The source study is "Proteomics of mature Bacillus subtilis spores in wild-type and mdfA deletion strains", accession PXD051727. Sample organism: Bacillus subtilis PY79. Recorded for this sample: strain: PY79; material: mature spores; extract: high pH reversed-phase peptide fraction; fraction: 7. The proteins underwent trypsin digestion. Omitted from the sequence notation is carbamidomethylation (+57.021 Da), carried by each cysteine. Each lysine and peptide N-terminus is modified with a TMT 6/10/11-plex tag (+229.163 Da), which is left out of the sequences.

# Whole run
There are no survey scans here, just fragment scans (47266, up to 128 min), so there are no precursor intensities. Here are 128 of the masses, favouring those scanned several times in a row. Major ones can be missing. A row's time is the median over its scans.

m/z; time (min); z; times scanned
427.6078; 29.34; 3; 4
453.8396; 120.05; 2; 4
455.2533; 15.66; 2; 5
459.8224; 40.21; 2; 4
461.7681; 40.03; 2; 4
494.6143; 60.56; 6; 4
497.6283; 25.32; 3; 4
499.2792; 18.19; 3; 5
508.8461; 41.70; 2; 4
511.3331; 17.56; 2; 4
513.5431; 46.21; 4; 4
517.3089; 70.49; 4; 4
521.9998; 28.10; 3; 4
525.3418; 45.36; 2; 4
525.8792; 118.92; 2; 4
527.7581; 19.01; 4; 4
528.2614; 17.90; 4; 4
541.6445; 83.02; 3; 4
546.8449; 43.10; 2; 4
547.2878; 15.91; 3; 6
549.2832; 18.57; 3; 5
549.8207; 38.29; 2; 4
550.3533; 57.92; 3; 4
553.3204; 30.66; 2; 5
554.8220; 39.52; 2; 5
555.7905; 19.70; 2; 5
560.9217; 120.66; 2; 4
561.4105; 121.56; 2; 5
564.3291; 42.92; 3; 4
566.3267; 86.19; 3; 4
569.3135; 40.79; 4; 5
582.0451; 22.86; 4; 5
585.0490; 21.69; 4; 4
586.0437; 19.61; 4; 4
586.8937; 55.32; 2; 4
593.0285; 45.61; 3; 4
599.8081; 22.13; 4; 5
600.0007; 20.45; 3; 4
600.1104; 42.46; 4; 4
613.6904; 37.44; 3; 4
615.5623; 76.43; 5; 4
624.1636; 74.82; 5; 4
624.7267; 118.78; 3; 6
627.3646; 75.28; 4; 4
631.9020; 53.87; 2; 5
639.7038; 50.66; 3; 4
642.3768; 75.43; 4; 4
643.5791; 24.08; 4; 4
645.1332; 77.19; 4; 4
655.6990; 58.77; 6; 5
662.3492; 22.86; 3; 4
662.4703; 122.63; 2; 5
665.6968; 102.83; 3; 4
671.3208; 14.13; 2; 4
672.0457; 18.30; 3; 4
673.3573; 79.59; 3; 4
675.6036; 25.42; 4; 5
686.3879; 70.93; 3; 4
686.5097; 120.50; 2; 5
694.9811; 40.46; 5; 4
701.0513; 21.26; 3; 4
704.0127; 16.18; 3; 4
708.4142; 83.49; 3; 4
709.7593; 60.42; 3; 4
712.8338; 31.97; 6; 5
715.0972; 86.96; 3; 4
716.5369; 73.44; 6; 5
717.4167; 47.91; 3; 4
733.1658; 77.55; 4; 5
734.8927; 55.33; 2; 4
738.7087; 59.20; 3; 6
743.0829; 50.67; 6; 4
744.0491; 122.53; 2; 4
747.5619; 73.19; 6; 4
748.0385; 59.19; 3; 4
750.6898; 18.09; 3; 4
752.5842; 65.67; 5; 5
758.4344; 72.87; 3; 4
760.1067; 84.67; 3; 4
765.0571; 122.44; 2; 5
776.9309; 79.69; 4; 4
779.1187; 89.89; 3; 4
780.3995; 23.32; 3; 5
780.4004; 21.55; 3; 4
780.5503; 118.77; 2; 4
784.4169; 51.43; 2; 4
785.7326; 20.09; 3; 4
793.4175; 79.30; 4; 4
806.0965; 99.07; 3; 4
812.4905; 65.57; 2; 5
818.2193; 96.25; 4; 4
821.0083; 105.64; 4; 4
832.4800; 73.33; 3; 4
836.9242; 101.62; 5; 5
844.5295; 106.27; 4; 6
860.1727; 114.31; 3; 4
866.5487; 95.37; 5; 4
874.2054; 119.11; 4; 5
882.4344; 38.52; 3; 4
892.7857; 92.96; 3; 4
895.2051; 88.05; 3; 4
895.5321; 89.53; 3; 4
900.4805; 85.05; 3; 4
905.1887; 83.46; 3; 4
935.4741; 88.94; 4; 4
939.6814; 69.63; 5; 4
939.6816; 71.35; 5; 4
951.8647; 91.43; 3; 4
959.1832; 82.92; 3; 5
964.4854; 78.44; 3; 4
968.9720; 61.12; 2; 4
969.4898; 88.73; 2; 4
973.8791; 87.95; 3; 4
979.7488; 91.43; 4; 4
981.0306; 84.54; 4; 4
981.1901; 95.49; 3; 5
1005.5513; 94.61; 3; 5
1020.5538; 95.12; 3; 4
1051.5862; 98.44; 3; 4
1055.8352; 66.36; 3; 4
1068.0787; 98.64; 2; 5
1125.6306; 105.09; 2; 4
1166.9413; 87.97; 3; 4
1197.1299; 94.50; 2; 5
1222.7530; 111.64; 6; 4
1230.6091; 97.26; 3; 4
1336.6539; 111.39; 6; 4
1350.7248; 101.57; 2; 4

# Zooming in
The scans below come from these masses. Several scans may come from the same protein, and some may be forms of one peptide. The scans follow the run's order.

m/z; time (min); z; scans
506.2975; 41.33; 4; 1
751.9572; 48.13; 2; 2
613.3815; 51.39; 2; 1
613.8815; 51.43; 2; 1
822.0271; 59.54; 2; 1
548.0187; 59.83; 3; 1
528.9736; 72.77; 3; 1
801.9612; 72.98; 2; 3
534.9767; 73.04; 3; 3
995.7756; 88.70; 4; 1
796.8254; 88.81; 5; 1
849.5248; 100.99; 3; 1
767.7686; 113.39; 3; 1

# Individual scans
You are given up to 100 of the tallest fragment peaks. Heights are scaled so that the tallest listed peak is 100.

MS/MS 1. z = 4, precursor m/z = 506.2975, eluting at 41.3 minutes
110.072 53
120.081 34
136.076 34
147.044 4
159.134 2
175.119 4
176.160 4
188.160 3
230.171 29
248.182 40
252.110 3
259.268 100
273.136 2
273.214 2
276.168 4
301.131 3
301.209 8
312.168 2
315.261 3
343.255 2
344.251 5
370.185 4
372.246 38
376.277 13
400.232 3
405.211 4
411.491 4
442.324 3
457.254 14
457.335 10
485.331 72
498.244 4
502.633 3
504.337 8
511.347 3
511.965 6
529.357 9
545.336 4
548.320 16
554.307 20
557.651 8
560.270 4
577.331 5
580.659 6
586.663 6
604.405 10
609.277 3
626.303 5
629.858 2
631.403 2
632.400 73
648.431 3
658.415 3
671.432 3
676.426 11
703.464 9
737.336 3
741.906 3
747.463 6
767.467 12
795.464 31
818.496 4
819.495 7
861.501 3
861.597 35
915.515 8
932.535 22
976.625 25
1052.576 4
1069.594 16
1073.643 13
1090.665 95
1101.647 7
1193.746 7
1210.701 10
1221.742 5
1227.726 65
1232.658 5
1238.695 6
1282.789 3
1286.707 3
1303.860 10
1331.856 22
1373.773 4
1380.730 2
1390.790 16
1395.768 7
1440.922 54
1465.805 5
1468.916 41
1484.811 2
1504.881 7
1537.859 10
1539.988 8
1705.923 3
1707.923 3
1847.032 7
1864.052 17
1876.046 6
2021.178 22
Shortlist:
- AAIFYHNDKQK (0.99)
Assignments: 110.072 Imm-H | 120.081 Imm-F | 136.076 Imm-Y | 230.171 cleaved tag | 252.110 internal HN | 273.136 internal YH-CO | 273.214 a1 | 301.131 internal YH | 301.209 b1 | 344.251 a2 | 372.246 b2 | 376.277 y1 | 457.335 a3 | 485.331 b3 | 504.337 y2 | 604.405 a4 | 632.400 b4 | 767.467 a5 | 795.464 b5 | 861.501 y10(2+) | 861.597 y3 | 976.625 y4 | 1073.643 y5-NH3 | 1090.665 y5 | 1210.701 y6-NH3 | 1227.726 y6 | 1373.773 y7-NH3 | 1390.790 y7 | 1537.859 y8

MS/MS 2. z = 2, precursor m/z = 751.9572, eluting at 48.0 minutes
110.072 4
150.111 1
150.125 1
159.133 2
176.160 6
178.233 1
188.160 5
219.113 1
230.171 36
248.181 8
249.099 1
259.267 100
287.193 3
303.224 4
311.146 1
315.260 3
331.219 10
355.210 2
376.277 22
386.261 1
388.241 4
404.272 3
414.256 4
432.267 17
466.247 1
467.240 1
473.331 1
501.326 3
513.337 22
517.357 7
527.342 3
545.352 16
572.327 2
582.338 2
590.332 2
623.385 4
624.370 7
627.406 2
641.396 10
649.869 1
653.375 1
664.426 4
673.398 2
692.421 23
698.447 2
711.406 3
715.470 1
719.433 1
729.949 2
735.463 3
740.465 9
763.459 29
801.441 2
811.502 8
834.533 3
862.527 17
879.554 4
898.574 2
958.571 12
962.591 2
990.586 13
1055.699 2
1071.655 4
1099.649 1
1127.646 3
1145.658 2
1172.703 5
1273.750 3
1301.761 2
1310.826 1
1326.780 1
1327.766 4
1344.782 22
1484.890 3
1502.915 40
Shortlist:
- TTIFAVQHK (0.99)
Assignments: 110.072 Imm-H | 219.113 internal FA | 230.171 cleaved tag | 303.224 a1 | 331.219 b1 | 376.277 y1 | 404.272 a2 | 414.256 b2-H2O | 432.267 b2 | 513.337 y2 | 517.357 a3 | 527.342 b3-H2O | 545.352 b3 | 623.385 y3-H2O | 624.370 y3-NH3 | 641.396 y3 | 664.426 a4 | 692.421 b4 | 735.463 a5 | 740.465 y4 | 763.459 b5 | 811.502 y5 | 834.533 a6 | 862.527 b6 | 958.571 y6 | 962.591 a7 | 990.586 b7 | 1071.655 y7 | 1099.649 a8 | 1127.646 b8 | 1172.703 y8 | 1502.915 prec

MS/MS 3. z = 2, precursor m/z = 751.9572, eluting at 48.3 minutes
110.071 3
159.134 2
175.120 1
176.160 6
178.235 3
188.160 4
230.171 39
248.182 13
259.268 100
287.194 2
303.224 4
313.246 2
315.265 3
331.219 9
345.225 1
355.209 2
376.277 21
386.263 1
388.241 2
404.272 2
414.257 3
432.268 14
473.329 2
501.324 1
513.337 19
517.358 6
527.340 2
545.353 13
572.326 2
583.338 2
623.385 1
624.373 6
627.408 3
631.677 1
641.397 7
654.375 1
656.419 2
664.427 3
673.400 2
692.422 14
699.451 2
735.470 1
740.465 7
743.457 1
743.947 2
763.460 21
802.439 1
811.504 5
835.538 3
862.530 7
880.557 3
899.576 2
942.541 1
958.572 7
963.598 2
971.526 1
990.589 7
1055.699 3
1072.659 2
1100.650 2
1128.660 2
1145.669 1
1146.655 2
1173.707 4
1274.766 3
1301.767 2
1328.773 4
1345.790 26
Same precursor as scan 2 and at about the same time. The peaks in common include scan 2's b6, b7, y1, y2, y3, y4, y5 and y6.
Shortlist:
- TTIFAVQHK (0.99)
Assignments: 110.071 Imm-H | 230.171 cleaved tag | 303.224 a1 | 331.219 b1 | 376.277 y1 | 404.272 a2 | 414.257 b2-H2O | 432.268 b2 | 513.337 y2 | 517.358 a3 | 527.340 b3-H2O | 545.353 b3 | 623.385 y3-H2O | 624.373 y3-NH3 | 641.397 y3 | 664.427 a4 | 692.422 b4 | 735.470 a5 | 740.465 y4 | 743.457 prec-NH3(2+) | 763.460 b5 | 811.504 y5 | 862.530 b6 | 958.572 y6 | 990.589 b7

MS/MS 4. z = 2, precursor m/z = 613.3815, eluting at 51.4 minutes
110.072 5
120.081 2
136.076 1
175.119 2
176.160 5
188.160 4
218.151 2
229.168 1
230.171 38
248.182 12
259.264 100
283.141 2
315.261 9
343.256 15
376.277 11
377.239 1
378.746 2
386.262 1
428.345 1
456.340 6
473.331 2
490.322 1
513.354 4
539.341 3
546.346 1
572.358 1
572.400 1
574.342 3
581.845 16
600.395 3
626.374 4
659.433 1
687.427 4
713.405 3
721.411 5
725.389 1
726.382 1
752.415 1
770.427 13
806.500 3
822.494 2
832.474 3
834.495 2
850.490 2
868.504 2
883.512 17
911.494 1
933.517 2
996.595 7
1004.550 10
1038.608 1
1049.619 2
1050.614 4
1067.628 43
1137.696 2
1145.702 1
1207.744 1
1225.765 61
Shortlist:
- LLGSSYK (0.99)
Assignments: 136.076 Imm-Y | 230.171 cleaved tag | 315.261 a1 | 343.256 b1 | 376.277 y1 | 428.345 a2 | 456.340 b2 | 539.341 y2 | 572.400 a4 | 600.395 b4 | 626.374 y3 | 659.433 a5 | 687.427 b5 | 713.405 y4 | 752.415 y5-H2O | 770.427 y5 | 822.494 a6 | 832.474 b6-H2O | 850.490 b6 | 883.512 y6 | 1225.765 prec

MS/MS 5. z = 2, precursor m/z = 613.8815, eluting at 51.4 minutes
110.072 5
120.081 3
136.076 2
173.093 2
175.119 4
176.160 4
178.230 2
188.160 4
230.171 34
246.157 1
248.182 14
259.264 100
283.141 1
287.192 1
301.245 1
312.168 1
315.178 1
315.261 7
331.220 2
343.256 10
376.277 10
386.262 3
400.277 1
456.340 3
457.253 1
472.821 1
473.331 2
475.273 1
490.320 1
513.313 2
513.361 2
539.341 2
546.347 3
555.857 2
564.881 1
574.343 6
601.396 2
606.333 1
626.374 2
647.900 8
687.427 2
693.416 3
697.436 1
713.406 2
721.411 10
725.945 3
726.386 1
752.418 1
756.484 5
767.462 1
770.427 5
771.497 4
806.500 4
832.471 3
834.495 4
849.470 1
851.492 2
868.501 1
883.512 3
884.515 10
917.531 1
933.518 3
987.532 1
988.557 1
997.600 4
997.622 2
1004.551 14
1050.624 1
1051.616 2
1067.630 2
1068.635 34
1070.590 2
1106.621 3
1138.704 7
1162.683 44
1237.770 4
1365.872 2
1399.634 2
Shortlist:
- LLGSSYK as its M+1 isotope (0.90)
Assignments: 136.076 Imm-Y | 230.171 cleaved tag | 315.261 a1 | 343.256 b1 | 376.277 y1 | 456.340 b2 | 513.361 b3 | 539.341 y2 | 626.374 y3 | 687.427 b5 | 713.406 y4 | 752.418 y5-H2O | 770.427 y5 | 883.512 y6 | 884.515 y6 iso1

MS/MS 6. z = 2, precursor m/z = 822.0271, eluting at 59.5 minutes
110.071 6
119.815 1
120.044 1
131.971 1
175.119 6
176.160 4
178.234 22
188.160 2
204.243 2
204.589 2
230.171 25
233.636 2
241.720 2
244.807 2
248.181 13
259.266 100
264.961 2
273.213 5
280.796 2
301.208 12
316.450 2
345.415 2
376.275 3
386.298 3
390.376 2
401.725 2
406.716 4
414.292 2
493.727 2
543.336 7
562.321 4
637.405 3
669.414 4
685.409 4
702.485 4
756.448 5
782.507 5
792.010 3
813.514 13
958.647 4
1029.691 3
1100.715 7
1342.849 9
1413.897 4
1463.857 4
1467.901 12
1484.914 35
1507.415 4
Shortlist:
- AIEAAAIAGIKR as its M+1 isotope (0.90)
Assignments: 175.119 y1 | 230.171 cleaved tag | 273.213 a1 | 301.208 b1 | 386.298 a2 | 414.292 b2 | 543.336 b3 | 685.409 b5 | 702.485 y4 | 756.448 b6

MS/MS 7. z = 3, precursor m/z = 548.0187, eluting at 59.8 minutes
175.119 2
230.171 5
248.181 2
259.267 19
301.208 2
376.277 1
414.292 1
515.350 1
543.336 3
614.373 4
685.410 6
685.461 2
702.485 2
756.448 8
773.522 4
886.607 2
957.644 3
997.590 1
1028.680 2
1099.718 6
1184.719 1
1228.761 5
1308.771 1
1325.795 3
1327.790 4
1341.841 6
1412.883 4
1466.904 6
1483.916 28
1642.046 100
Shortlist:
- AIEAAAIAGIKR (0.99)
Assignments: 175.119 y1 | 230.171 cleaved tag | 301.208 b1 | 414.292 b2 | 515.350 y2-NH3 | 543.336 b3 | 614.373 b4 | 685.410 b5 | 685.461 y4-NH3 | 702.485 y4 | 756.448 b6 | 773.522 y5 | 886.607 y6 | 957.644 y7 | 997.590 b9 | 1028.680 y8 | 1099.718 y9 | 1228.761 y10 | 1341.841 y11 | 1642.046 prec

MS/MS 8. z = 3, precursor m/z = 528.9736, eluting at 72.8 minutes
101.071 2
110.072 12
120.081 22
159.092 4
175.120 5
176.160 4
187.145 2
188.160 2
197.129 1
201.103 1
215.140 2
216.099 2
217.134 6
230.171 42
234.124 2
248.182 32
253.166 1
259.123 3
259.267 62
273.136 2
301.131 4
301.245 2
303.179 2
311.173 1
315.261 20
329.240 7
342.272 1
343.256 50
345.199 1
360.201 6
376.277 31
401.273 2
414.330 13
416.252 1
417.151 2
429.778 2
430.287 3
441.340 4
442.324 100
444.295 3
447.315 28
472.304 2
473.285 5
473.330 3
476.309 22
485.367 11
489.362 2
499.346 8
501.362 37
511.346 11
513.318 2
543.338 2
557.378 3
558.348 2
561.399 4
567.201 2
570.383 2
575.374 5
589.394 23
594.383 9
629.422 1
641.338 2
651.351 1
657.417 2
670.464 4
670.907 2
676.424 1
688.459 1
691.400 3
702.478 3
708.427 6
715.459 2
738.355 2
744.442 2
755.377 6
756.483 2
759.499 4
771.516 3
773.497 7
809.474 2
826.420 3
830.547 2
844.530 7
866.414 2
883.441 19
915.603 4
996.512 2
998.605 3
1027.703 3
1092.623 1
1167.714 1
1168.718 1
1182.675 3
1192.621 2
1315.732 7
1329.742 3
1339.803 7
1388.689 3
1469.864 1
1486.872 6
Shortlist:
- VFLIGANGQ[Ammonia-loss]IGQR (0.45)
- VFLIGAN[Ammonia-loss]GQIGQR (0.30)
The peaks do not settle the modification site.
Assignments (first sequence): 101.071 Imm-Q | 120.081 Imm-F | 175.120 y1 | 230.171 cleaved tag | 301.245 a1 | 303.179 y2 | 329.240 b1 | 360.201 y3 | 473.285 y4 | 476.309 b2 | 561.399 a3 | 589.394 b3 | 641.338 y6 | 702.478 b4 | 738.355 y7-NH3 | 755.377 y7 | 759.499 b5 | 826.420 y8 | 866.414 y9-NH3 | 883.441 y9

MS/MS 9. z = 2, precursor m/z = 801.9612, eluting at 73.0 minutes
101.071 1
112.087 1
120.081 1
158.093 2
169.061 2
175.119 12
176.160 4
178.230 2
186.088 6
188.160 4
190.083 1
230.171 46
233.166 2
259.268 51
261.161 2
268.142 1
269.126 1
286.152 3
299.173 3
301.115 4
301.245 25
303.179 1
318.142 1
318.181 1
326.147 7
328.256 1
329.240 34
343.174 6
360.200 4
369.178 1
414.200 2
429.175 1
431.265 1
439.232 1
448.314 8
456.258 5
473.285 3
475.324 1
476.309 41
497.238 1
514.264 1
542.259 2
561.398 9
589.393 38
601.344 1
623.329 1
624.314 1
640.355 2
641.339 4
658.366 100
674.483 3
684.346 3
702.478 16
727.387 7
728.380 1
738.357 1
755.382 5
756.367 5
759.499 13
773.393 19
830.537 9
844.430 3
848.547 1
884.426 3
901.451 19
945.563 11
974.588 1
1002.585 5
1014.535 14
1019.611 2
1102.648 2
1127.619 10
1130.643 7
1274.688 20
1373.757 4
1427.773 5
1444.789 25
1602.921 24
Shortlist:
- VFLIGAN[Deamidated]GQIGQR (0.99)
Assignments: 101.071 Imm-Q | 112.087 Imm-R-NH3 | 120.081 Imm-F | 158.093 y1-NH3 | 175.119 y1 | 186.088 internal GQ | 230.171 cleaved tag | 233.166 internal FL-CO | 261.161 internal FL | 286.152 y2-NH3 | 299.173 internal GQI | 301.115 internal N[Deamidated]GQ | 301.245 a1 | 303.179 y2 | 329.240 b1 | 343.174 y3-NH3 | 360.200 y3 | 414.200 internal N[Deamidated]GQI | 431.265 internal FLIG | 448.314 a2 | 456.258 y4-NH3 | 473.285 y4 | 476.309 b2 | 561.398 a3 | 589.393 b3 | 601.344 y5 | 641.339 y6-NH3 | 658.366 y6 | 674.483 a4 | 702.478 b4 | 756.367 y7-NH3 | 759.499 b5 | 773.393 y7 | 830.537 b6 | 844.430 y8 | 884.426 y9-NH3 | 901.451 y9 | 945.563 b7 | 974.588 a8 | 1002.585 b8 | 1014.535 y10 | 1102.648 a9 | 1127.619 y11 | 1130.643 b9 | 1274.688 y12 | 1602.921 prec

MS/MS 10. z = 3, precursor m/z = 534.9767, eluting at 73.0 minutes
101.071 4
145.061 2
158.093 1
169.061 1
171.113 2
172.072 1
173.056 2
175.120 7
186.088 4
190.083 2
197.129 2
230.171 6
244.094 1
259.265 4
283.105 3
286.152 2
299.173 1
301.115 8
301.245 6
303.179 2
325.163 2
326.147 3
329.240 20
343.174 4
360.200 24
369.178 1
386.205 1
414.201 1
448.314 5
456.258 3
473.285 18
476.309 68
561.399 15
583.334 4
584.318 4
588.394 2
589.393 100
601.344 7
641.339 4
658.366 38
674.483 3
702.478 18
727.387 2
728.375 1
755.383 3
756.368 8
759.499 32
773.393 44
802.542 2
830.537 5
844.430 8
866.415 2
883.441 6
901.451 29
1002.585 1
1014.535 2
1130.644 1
Same neutral mass as scan 9, in a different charge state and at about the same time. Shared peaks include scan 9's y3, y4, y5, y6, y7, y8, y9 and y10.
Shortlist:
- VFLIGAN[Deamidated]GQIGQR (0.99)
Assignments: 101.071 Imm-Q | 145.061 internal N[Deamidated]G-CO | 158.093 y1-NH3 | 171.113 internal IG | 173.056 internal N[Deamidated]G | 175.120 y1 | 186.088 internal GQ | 230.171 cleaved tag | 244.094 internal GAN[Deamidated] | 286.152 y2-NH3 | 299.173 internal GQI | 301.115 internal N[Deamidated]GQ | 301.245 a1 | 303.179 y2 | 329.240 b1 | 343.174 y3-NH3 | 360.200 y3 | 414.201 internal N[Deamidated]GQI | 448.314 a2 | 456.258 y4-NH3 | 473.285 y4 | 476.309 b2 | 561.399 a3 | 584.318 y5-NH3 | 589.393 b3 | 601.344 y5 | 641.339 y6-NH3 | 658.366 y6 | 674.483 a4 | 702.478 b4 | 756.368 y7-NH3 | 759.499 b5 | 773.393 y7 | 802.542 a6 | 830.537 b6 | 844.430 y8 | 901.451 y9 | 1002.585 b8 | 1014.535 y10 | 1130.644 b9

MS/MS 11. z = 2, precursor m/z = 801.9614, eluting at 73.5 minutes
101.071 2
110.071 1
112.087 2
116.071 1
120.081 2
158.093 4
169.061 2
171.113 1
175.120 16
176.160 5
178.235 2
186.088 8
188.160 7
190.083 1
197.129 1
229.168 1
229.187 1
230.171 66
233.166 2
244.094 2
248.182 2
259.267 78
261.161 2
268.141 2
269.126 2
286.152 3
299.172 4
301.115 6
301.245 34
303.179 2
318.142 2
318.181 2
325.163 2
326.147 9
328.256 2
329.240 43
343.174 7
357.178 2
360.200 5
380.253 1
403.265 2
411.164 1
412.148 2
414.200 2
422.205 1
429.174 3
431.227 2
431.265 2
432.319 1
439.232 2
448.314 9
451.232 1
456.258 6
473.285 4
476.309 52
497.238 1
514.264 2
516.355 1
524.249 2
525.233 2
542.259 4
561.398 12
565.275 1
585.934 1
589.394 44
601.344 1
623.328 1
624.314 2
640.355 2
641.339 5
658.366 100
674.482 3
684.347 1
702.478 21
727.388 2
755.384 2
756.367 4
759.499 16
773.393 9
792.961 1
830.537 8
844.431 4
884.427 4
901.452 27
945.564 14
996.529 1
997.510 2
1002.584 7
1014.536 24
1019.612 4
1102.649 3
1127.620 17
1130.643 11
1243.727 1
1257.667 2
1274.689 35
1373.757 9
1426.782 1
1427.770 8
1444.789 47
The same neutral mass as scan 10, in a different charge state and at about the same time. The peaks in common include scan 10's y3, y4, y5, y6, y7, y8, y9 and y10.
Shortlist:
- VFLIGAN[Deamidated]GQIGQR (0.99)
Assignments: 101.071 Imm-Q | 112.087 Imm-R-NH3 | 120.081 Imm-F | 158.093 y1-NH3 | 171.113 internal IG | 175.120 y1 | 186.088 internal GQ | 230.171 cleaved tag | 233.166 internal FL-CO | 244.094 internal GAN[Deamidated] | 261.161 internal FL | 286.152 y2-NH3 | 299.172 internal GQI | 301.115 internal N[Deamidated]GQ | 301.245 a1 | 303.179 y2 | 329.240 b1 | 343.174 y3-NH3 | 357.178 internal IGAN[Deamidated] | 360.200 y3 | 414.200 internal N[Deamidated]GQI | 431.265 internal FLIG | 448.314 a2 | 451.232 y9(2+) | 456.258 y4-NH3 | 473.285 y4 | 476.309 b2 | 561.398 a3 | 589.394 b3 | 601.344 y5 | 641.339 y6-NH3 | 658.366 y6 | 674.482 a4 | 702.478 b4 | 756.367 y7-NH3 | 759.499 b5 | 773.393 y7 | 792.961 prec-H2O(2+) | 830.537 b6 | 844.431 y8 | 884.427 y9-NH3 | 901.452 y9 | 945.564 b7 | 997.510 y10-NH3 | 1002.584 b8 | 1014.536 y10 | 1102.649 a9 | 1127.620 y11 | 1130.643 b9 | 1243.727 b10 | 1257.667 y12-NH3 | 1274.689 y12

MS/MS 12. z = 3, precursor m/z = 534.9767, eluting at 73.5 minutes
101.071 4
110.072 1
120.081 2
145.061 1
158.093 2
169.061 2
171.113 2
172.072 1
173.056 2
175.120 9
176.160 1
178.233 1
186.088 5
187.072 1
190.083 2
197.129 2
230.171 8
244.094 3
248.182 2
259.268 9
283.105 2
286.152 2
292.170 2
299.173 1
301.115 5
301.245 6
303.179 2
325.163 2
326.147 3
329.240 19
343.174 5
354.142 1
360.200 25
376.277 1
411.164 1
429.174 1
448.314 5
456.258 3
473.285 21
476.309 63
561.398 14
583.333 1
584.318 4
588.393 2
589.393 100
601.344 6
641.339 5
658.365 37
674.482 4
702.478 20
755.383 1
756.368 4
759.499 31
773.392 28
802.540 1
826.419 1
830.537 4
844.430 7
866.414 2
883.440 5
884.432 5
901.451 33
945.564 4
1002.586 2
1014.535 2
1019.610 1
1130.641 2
The same precursor as scan 10. Shared peaks include that scan's y3, y4, y5, y6, y7, y8, y9 and y10.
Shortlist:
- VFLIGAN[Deamidated]GQIGQR (0.99)
Assignments: 101.071 Imm-Q | 120.081 Imm-F | 145.061 internal N[Deamidated]G-CO | 158.093 y1-NH3 | 171.113 internal IG | 173.056 internal N[Deamidated]G | 175.120 y1 | 186.088 internal GQ | 187.072 internal AN[Deamidated] | 230.171 cleaved tag | 244.094 internal GAN[Deamidated] | 286.152 y2-NH3 | 299.173 internal GQI | 301.115 internal N[Deamidated]GQ | 301.245 a1 | 303.179 y2 | 329.240 b1 | 343.174 y3-NH3 | 360.200 y3 | 448.314 a2 | 456.258 y4-NH3 | 473.285 y4 | 476.309 b2 | 561.398 a3 | 584.318 y5-NH3 | 589.393 b3 | 601.344 y5 | 641.339 y6-NH3 | 658.365 y6 | 674.482 a4 | 702.478 b4 | 756.368 y7-NH3 | 759.499 b5 | 773.392 y7 | 802.540 a6 | 830.537 b6 | 844.430 y8 | 884.432 y9-NH3 | 901.451 y9 | 945.564 b7 | 1002.586 b8 | 1014.535 y10 | 1130.641 b9

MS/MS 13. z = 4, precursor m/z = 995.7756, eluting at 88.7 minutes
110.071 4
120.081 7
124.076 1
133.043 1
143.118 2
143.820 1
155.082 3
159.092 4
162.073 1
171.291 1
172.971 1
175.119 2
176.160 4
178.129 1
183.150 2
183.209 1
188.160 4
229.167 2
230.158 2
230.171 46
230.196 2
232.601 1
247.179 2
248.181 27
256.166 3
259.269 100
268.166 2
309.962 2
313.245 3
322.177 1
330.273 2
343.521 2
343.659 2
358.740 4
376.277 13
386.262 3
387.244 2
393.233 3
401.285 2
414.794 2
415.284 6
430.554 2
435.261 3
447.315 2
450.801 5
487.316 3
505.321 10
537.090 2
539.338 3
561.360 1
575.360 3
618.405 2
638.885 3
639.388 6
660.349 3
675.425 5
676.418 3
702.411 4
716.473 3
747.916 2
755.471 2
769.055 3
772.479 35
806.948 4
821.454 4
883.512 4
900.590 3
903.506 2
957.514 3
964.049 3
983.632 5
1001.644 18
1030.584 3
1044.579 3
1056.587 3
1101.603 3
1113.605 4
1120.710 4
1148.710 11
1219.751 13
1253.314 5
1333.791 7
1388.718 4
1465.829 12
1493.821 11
Shortlist:
- KEIATFAGGCFWCM[Oxidation]VKPFDEQPGIEK as its M+2 isotope (0.80)
- KEIATFAGGCFW[Oxidation]CMVKPFDEQPGIEK as its M+2 isotope (0.15)
The peaks do not settle the modification site.
Assignments (first sequence): 120.081 Imm-F | 133.043 Imm-C(cam) | 159.092 Imm-W | 230.171 cleaved tag | 268.166 internal PGI | 358.740 b2(2+) | 376.277 y1 | 415.284 b3(2+) | 450.801 b4(2+) | 505.321 y2 | 618.405 y3 | 638.885 b8(2+) | 639.388 b8(2+) iso1 | 675.425 y4 | 716.473 b2 | 772.479 y5 | 883.512 y6-NH3 | 900.590 b4 | 983.632 b5-H2O | 1001.644 b5 | 1120.710 a6 | 1148.710 b6 | 1219.751 b7 | 1333.791 b9 | 1388.718 y10 | 1465.829 a10 | 1493.821 b10

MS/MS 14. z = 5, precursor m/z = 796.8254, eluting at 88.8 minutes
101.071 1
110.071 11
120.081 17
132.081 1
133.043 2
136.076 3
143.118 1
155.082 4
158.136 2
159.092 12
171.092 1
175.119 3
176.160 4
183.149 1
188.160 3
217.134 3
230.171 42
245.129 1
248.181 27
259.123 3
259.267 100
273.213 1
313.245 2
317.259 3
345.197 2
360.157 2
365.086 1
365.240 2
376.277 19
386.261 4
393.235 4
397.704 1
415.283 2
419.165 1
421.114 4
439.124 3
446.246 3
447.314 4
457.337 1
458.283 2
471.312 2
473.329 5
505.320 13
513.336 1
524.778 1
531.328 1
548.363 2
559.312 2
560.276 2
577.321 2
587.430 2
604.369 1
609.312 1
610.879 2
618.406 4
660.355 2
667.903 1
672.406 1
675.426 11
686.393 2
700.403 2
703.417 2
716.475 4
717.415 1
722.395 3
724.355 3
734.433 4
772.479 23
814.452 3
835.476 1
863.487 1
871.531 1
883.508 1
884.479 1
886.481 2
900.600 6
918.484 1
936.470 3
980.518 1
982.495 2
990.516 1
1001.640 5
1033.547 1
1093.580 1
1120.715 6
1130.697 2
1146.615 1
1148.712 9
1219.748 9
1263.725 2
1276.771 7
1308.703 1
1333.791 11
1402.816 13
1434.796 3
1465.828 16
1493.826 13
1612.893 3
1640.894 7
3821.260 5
Shortlist:
- KEIATFAGGCFWCM[Oxidation]VKPFDEQPGIEK as its M+2 isotope (0.80)
- KEIATFAGGCFW[Oxidation]CMVKPFDEQPGIEK as its M+2 isotope (0.15)
The peaks do not settle the modification site.
Assignments (first sequence): 101.071 Imm-Q | 120.081 Imm-F | 133.043 Imm-C(cam) | 159.092 Imm-W | 230.171 cleaved tag | 360.157 internal PFD | 376.277 y1 | 415.283 b3(2+) | 505.320 y2 | 587.430 b1 | 604.369 internal M[Oxidation]VK | 618.406 y3 | 675.426 y4 | 716.475 b2 | 717.415 internal KPFD | 772.479 y5 | 883.508 y6-NH3 | 900.600 b4 | 1001.640 b5 | 1120.715 a6 | 1130.697 b6-H2O | 1148.712 b6 | 1219.748 b7 | 1276.771 b8 | 1333.791 b9 | 1465.828 a10 | 1493.826 b10 | 1612.893 a11 | 1640.894 b11

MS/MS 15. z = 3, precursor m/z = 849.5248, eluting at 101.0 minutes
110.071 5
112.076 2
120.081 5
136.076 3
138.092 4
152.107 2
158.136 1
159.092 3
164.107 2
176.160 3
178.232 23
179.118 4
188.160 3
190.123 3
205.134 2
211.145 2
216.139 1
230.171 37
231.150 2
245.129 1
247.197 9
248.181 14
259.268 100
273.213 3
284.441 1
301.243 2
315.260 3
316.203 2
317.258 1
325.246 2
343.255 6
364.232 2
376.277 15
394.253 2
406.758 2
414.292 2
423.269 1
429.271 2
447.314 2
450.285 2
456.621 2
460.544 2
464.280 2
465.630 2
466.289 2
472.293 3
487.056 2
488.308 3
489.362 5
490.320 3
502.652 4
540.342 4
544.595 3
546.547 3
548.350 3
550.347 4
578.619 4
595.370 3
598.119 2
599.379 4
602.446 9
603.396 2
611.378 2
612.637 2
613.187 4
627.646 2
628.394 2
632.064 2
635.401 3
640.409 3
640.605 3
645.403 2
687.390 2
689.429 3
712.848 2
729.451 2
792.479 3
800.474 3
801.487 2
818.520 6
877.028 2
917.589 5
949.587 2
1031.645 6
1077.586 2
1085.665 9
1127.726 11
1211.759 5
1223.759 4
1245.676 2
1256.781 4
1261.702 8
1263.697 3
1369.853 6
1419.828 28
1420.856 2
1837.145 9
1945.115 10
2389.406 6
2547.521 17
Shortlist:
- LAESGIFKDPIVTDILK (0.90)
Assignments: 120.081 Imm-F | 230.171 cleaved tag | 315.260 a1 | 343.255 b1 | 376.277 y1 | 414.292 b2 | 489.362 y2 | 602.446 y3 | 687.390 b5 | 800.474 b6 | 801.487 y5-NH3 | 818.520 y5 | 917.589 y6 | 1127.726 y8 | 1419.828 b9 | 1945.115 b14

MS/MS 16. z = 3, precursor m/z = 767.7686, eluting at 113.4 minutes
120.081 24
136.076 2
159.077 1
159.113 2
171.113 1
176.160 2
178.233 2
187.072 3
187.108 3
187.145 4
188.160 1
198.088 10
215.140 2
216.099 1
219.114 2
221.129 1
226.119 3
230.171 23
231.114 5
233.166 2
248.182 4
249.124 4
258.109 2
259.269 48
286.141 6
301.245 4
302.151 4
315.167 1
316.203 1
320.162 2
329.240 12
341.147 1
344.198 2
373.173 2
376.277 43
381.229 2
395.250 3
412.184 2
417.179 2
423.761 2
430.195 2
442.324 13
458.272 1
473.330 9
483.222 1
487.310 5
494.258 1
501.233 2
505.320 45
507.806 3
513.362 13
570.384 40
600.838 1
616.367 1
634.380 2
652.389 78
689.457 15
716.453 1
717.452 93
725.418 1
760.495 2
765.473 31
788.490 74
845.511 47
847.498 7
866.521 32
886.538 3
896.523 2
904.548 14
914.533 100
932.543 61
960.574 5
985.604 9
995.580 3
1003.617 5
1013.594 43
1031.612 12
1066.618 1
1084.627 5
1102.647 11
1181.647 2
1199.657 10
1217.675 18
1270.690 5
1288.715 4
Shortlist:
- VLAGFAGSVADAFTLFEK (0.99)
Assignments: 120.081 Imm-F | 159.077 internal AD-CO | 159.113 internal SV-CO | 171.113 internal VA | 187.072 internal AD | 187.108 internal SV | 187.145 internal TL-CO | 198.088 internal AGS-H2O | 215.140 internal TL | 216.099 internal AGS | 219.114 internal FA | 221.129 internal FT-CO | 230.171 cleaved tag | 231.114 internal FT-H2O | 249.124 internal FT | 258.109 internal ADA | 286.141 internal VAD | 301.245 a1 | 302.151 internal AFT-H2O | 315.167 internal AGSV | 320.162 internal AFT | 329.240 b1 | 373.173 internal SVAD | 376.277 y1 | 442.324 b2 | 487.310 y2-H2O | 505.320 y2 | 513.362 b3 | 570.384 b4 | 634.380 y3-H2O | 652.389 y3 | 689.457 a5 | 717.452 b5 | 760.495 a6 | 765.473 y4 | 788.490 b6 | 845.511 b7 | 866.521 y5 | 904.548 a8 | 914.533 b8-H2O | 932.543 b8 | 995.580 y6-H2O | 1003.617 a9 | 1013.594 y6 | 1031.612 b9 | 1066.618 y7-H2O | 1084.627 y7 | 1102.647 b10 | 1181.647 y8-H2O | 1199.657 y8 | 1217.675 b11 | 1270.690 y9 | 1288.715 b12

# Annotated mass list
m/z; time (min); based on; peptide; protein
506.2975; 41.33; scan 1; AAIFYHNDKQK; msrA
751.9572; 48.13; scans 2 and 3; TTIFAVQHK; clpQ
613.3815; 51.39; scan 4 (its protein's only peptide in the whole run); LLGSSYK; spsE (rests on one peptide)
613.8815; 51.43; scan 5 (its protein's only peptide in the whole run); LLGSSYK as its M+1 isotope; spsE (rests on one peptide)
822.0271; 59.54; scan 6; AIEAAAIAGIKR as its M+1 isotope; yhfK
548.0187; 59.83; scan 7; AIEAAAIAGIKR; yhfK
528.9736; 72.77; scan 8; VFLIGANGQ[Ammonia-loss]IGQR (only a guess); yhfK, if the peptide is right
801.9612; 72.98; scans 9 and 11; VFLIGAN[Deamidated]GQIGQR; yhfK
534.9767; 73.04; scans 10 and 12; VFLIGAN[Deamidated]GQIGQR; yhfK
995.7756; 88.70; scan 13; KEIATFAGGCFWCM[Oxidation]VKPFDEQPGIEK as its M+2 isotope (site uncertain); msrA
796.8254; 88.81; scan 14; KEIATFAGGCFWCM[Oxidation]VKPFDEQPGIEK as its M+2 isotope (site uncertain); msrA
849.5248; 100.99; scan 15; LAESGIFKDPIVTDILK; msrA
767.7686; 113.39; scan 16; VLAGFAGSVADAFTLFEK; clpQ

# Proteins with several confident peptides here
- Scans 1, 13, 14 and 15: 3 peptides of Peptide methionine sulfoxide reductase MsrA (msrA, P54154). These scans cover residues 5-30, 99-109 and 119-135 of its 177 residues.
- Scans 2, 3 and 16: 2 peptides of ATP-dependent protease subunit ClpQ (clpQ, P39070). These scans cover residues 7-15 and 49-66 of its 181 residues.
- Scans 6, 7, 9, 10, 11 and 12: 2 peptides of Uncharacterized sugar epimerase YhfK (yhfK, O07609). These scans cover residues 3-15 and 96-107 of its 214 residues. Scan 8 may belong here too.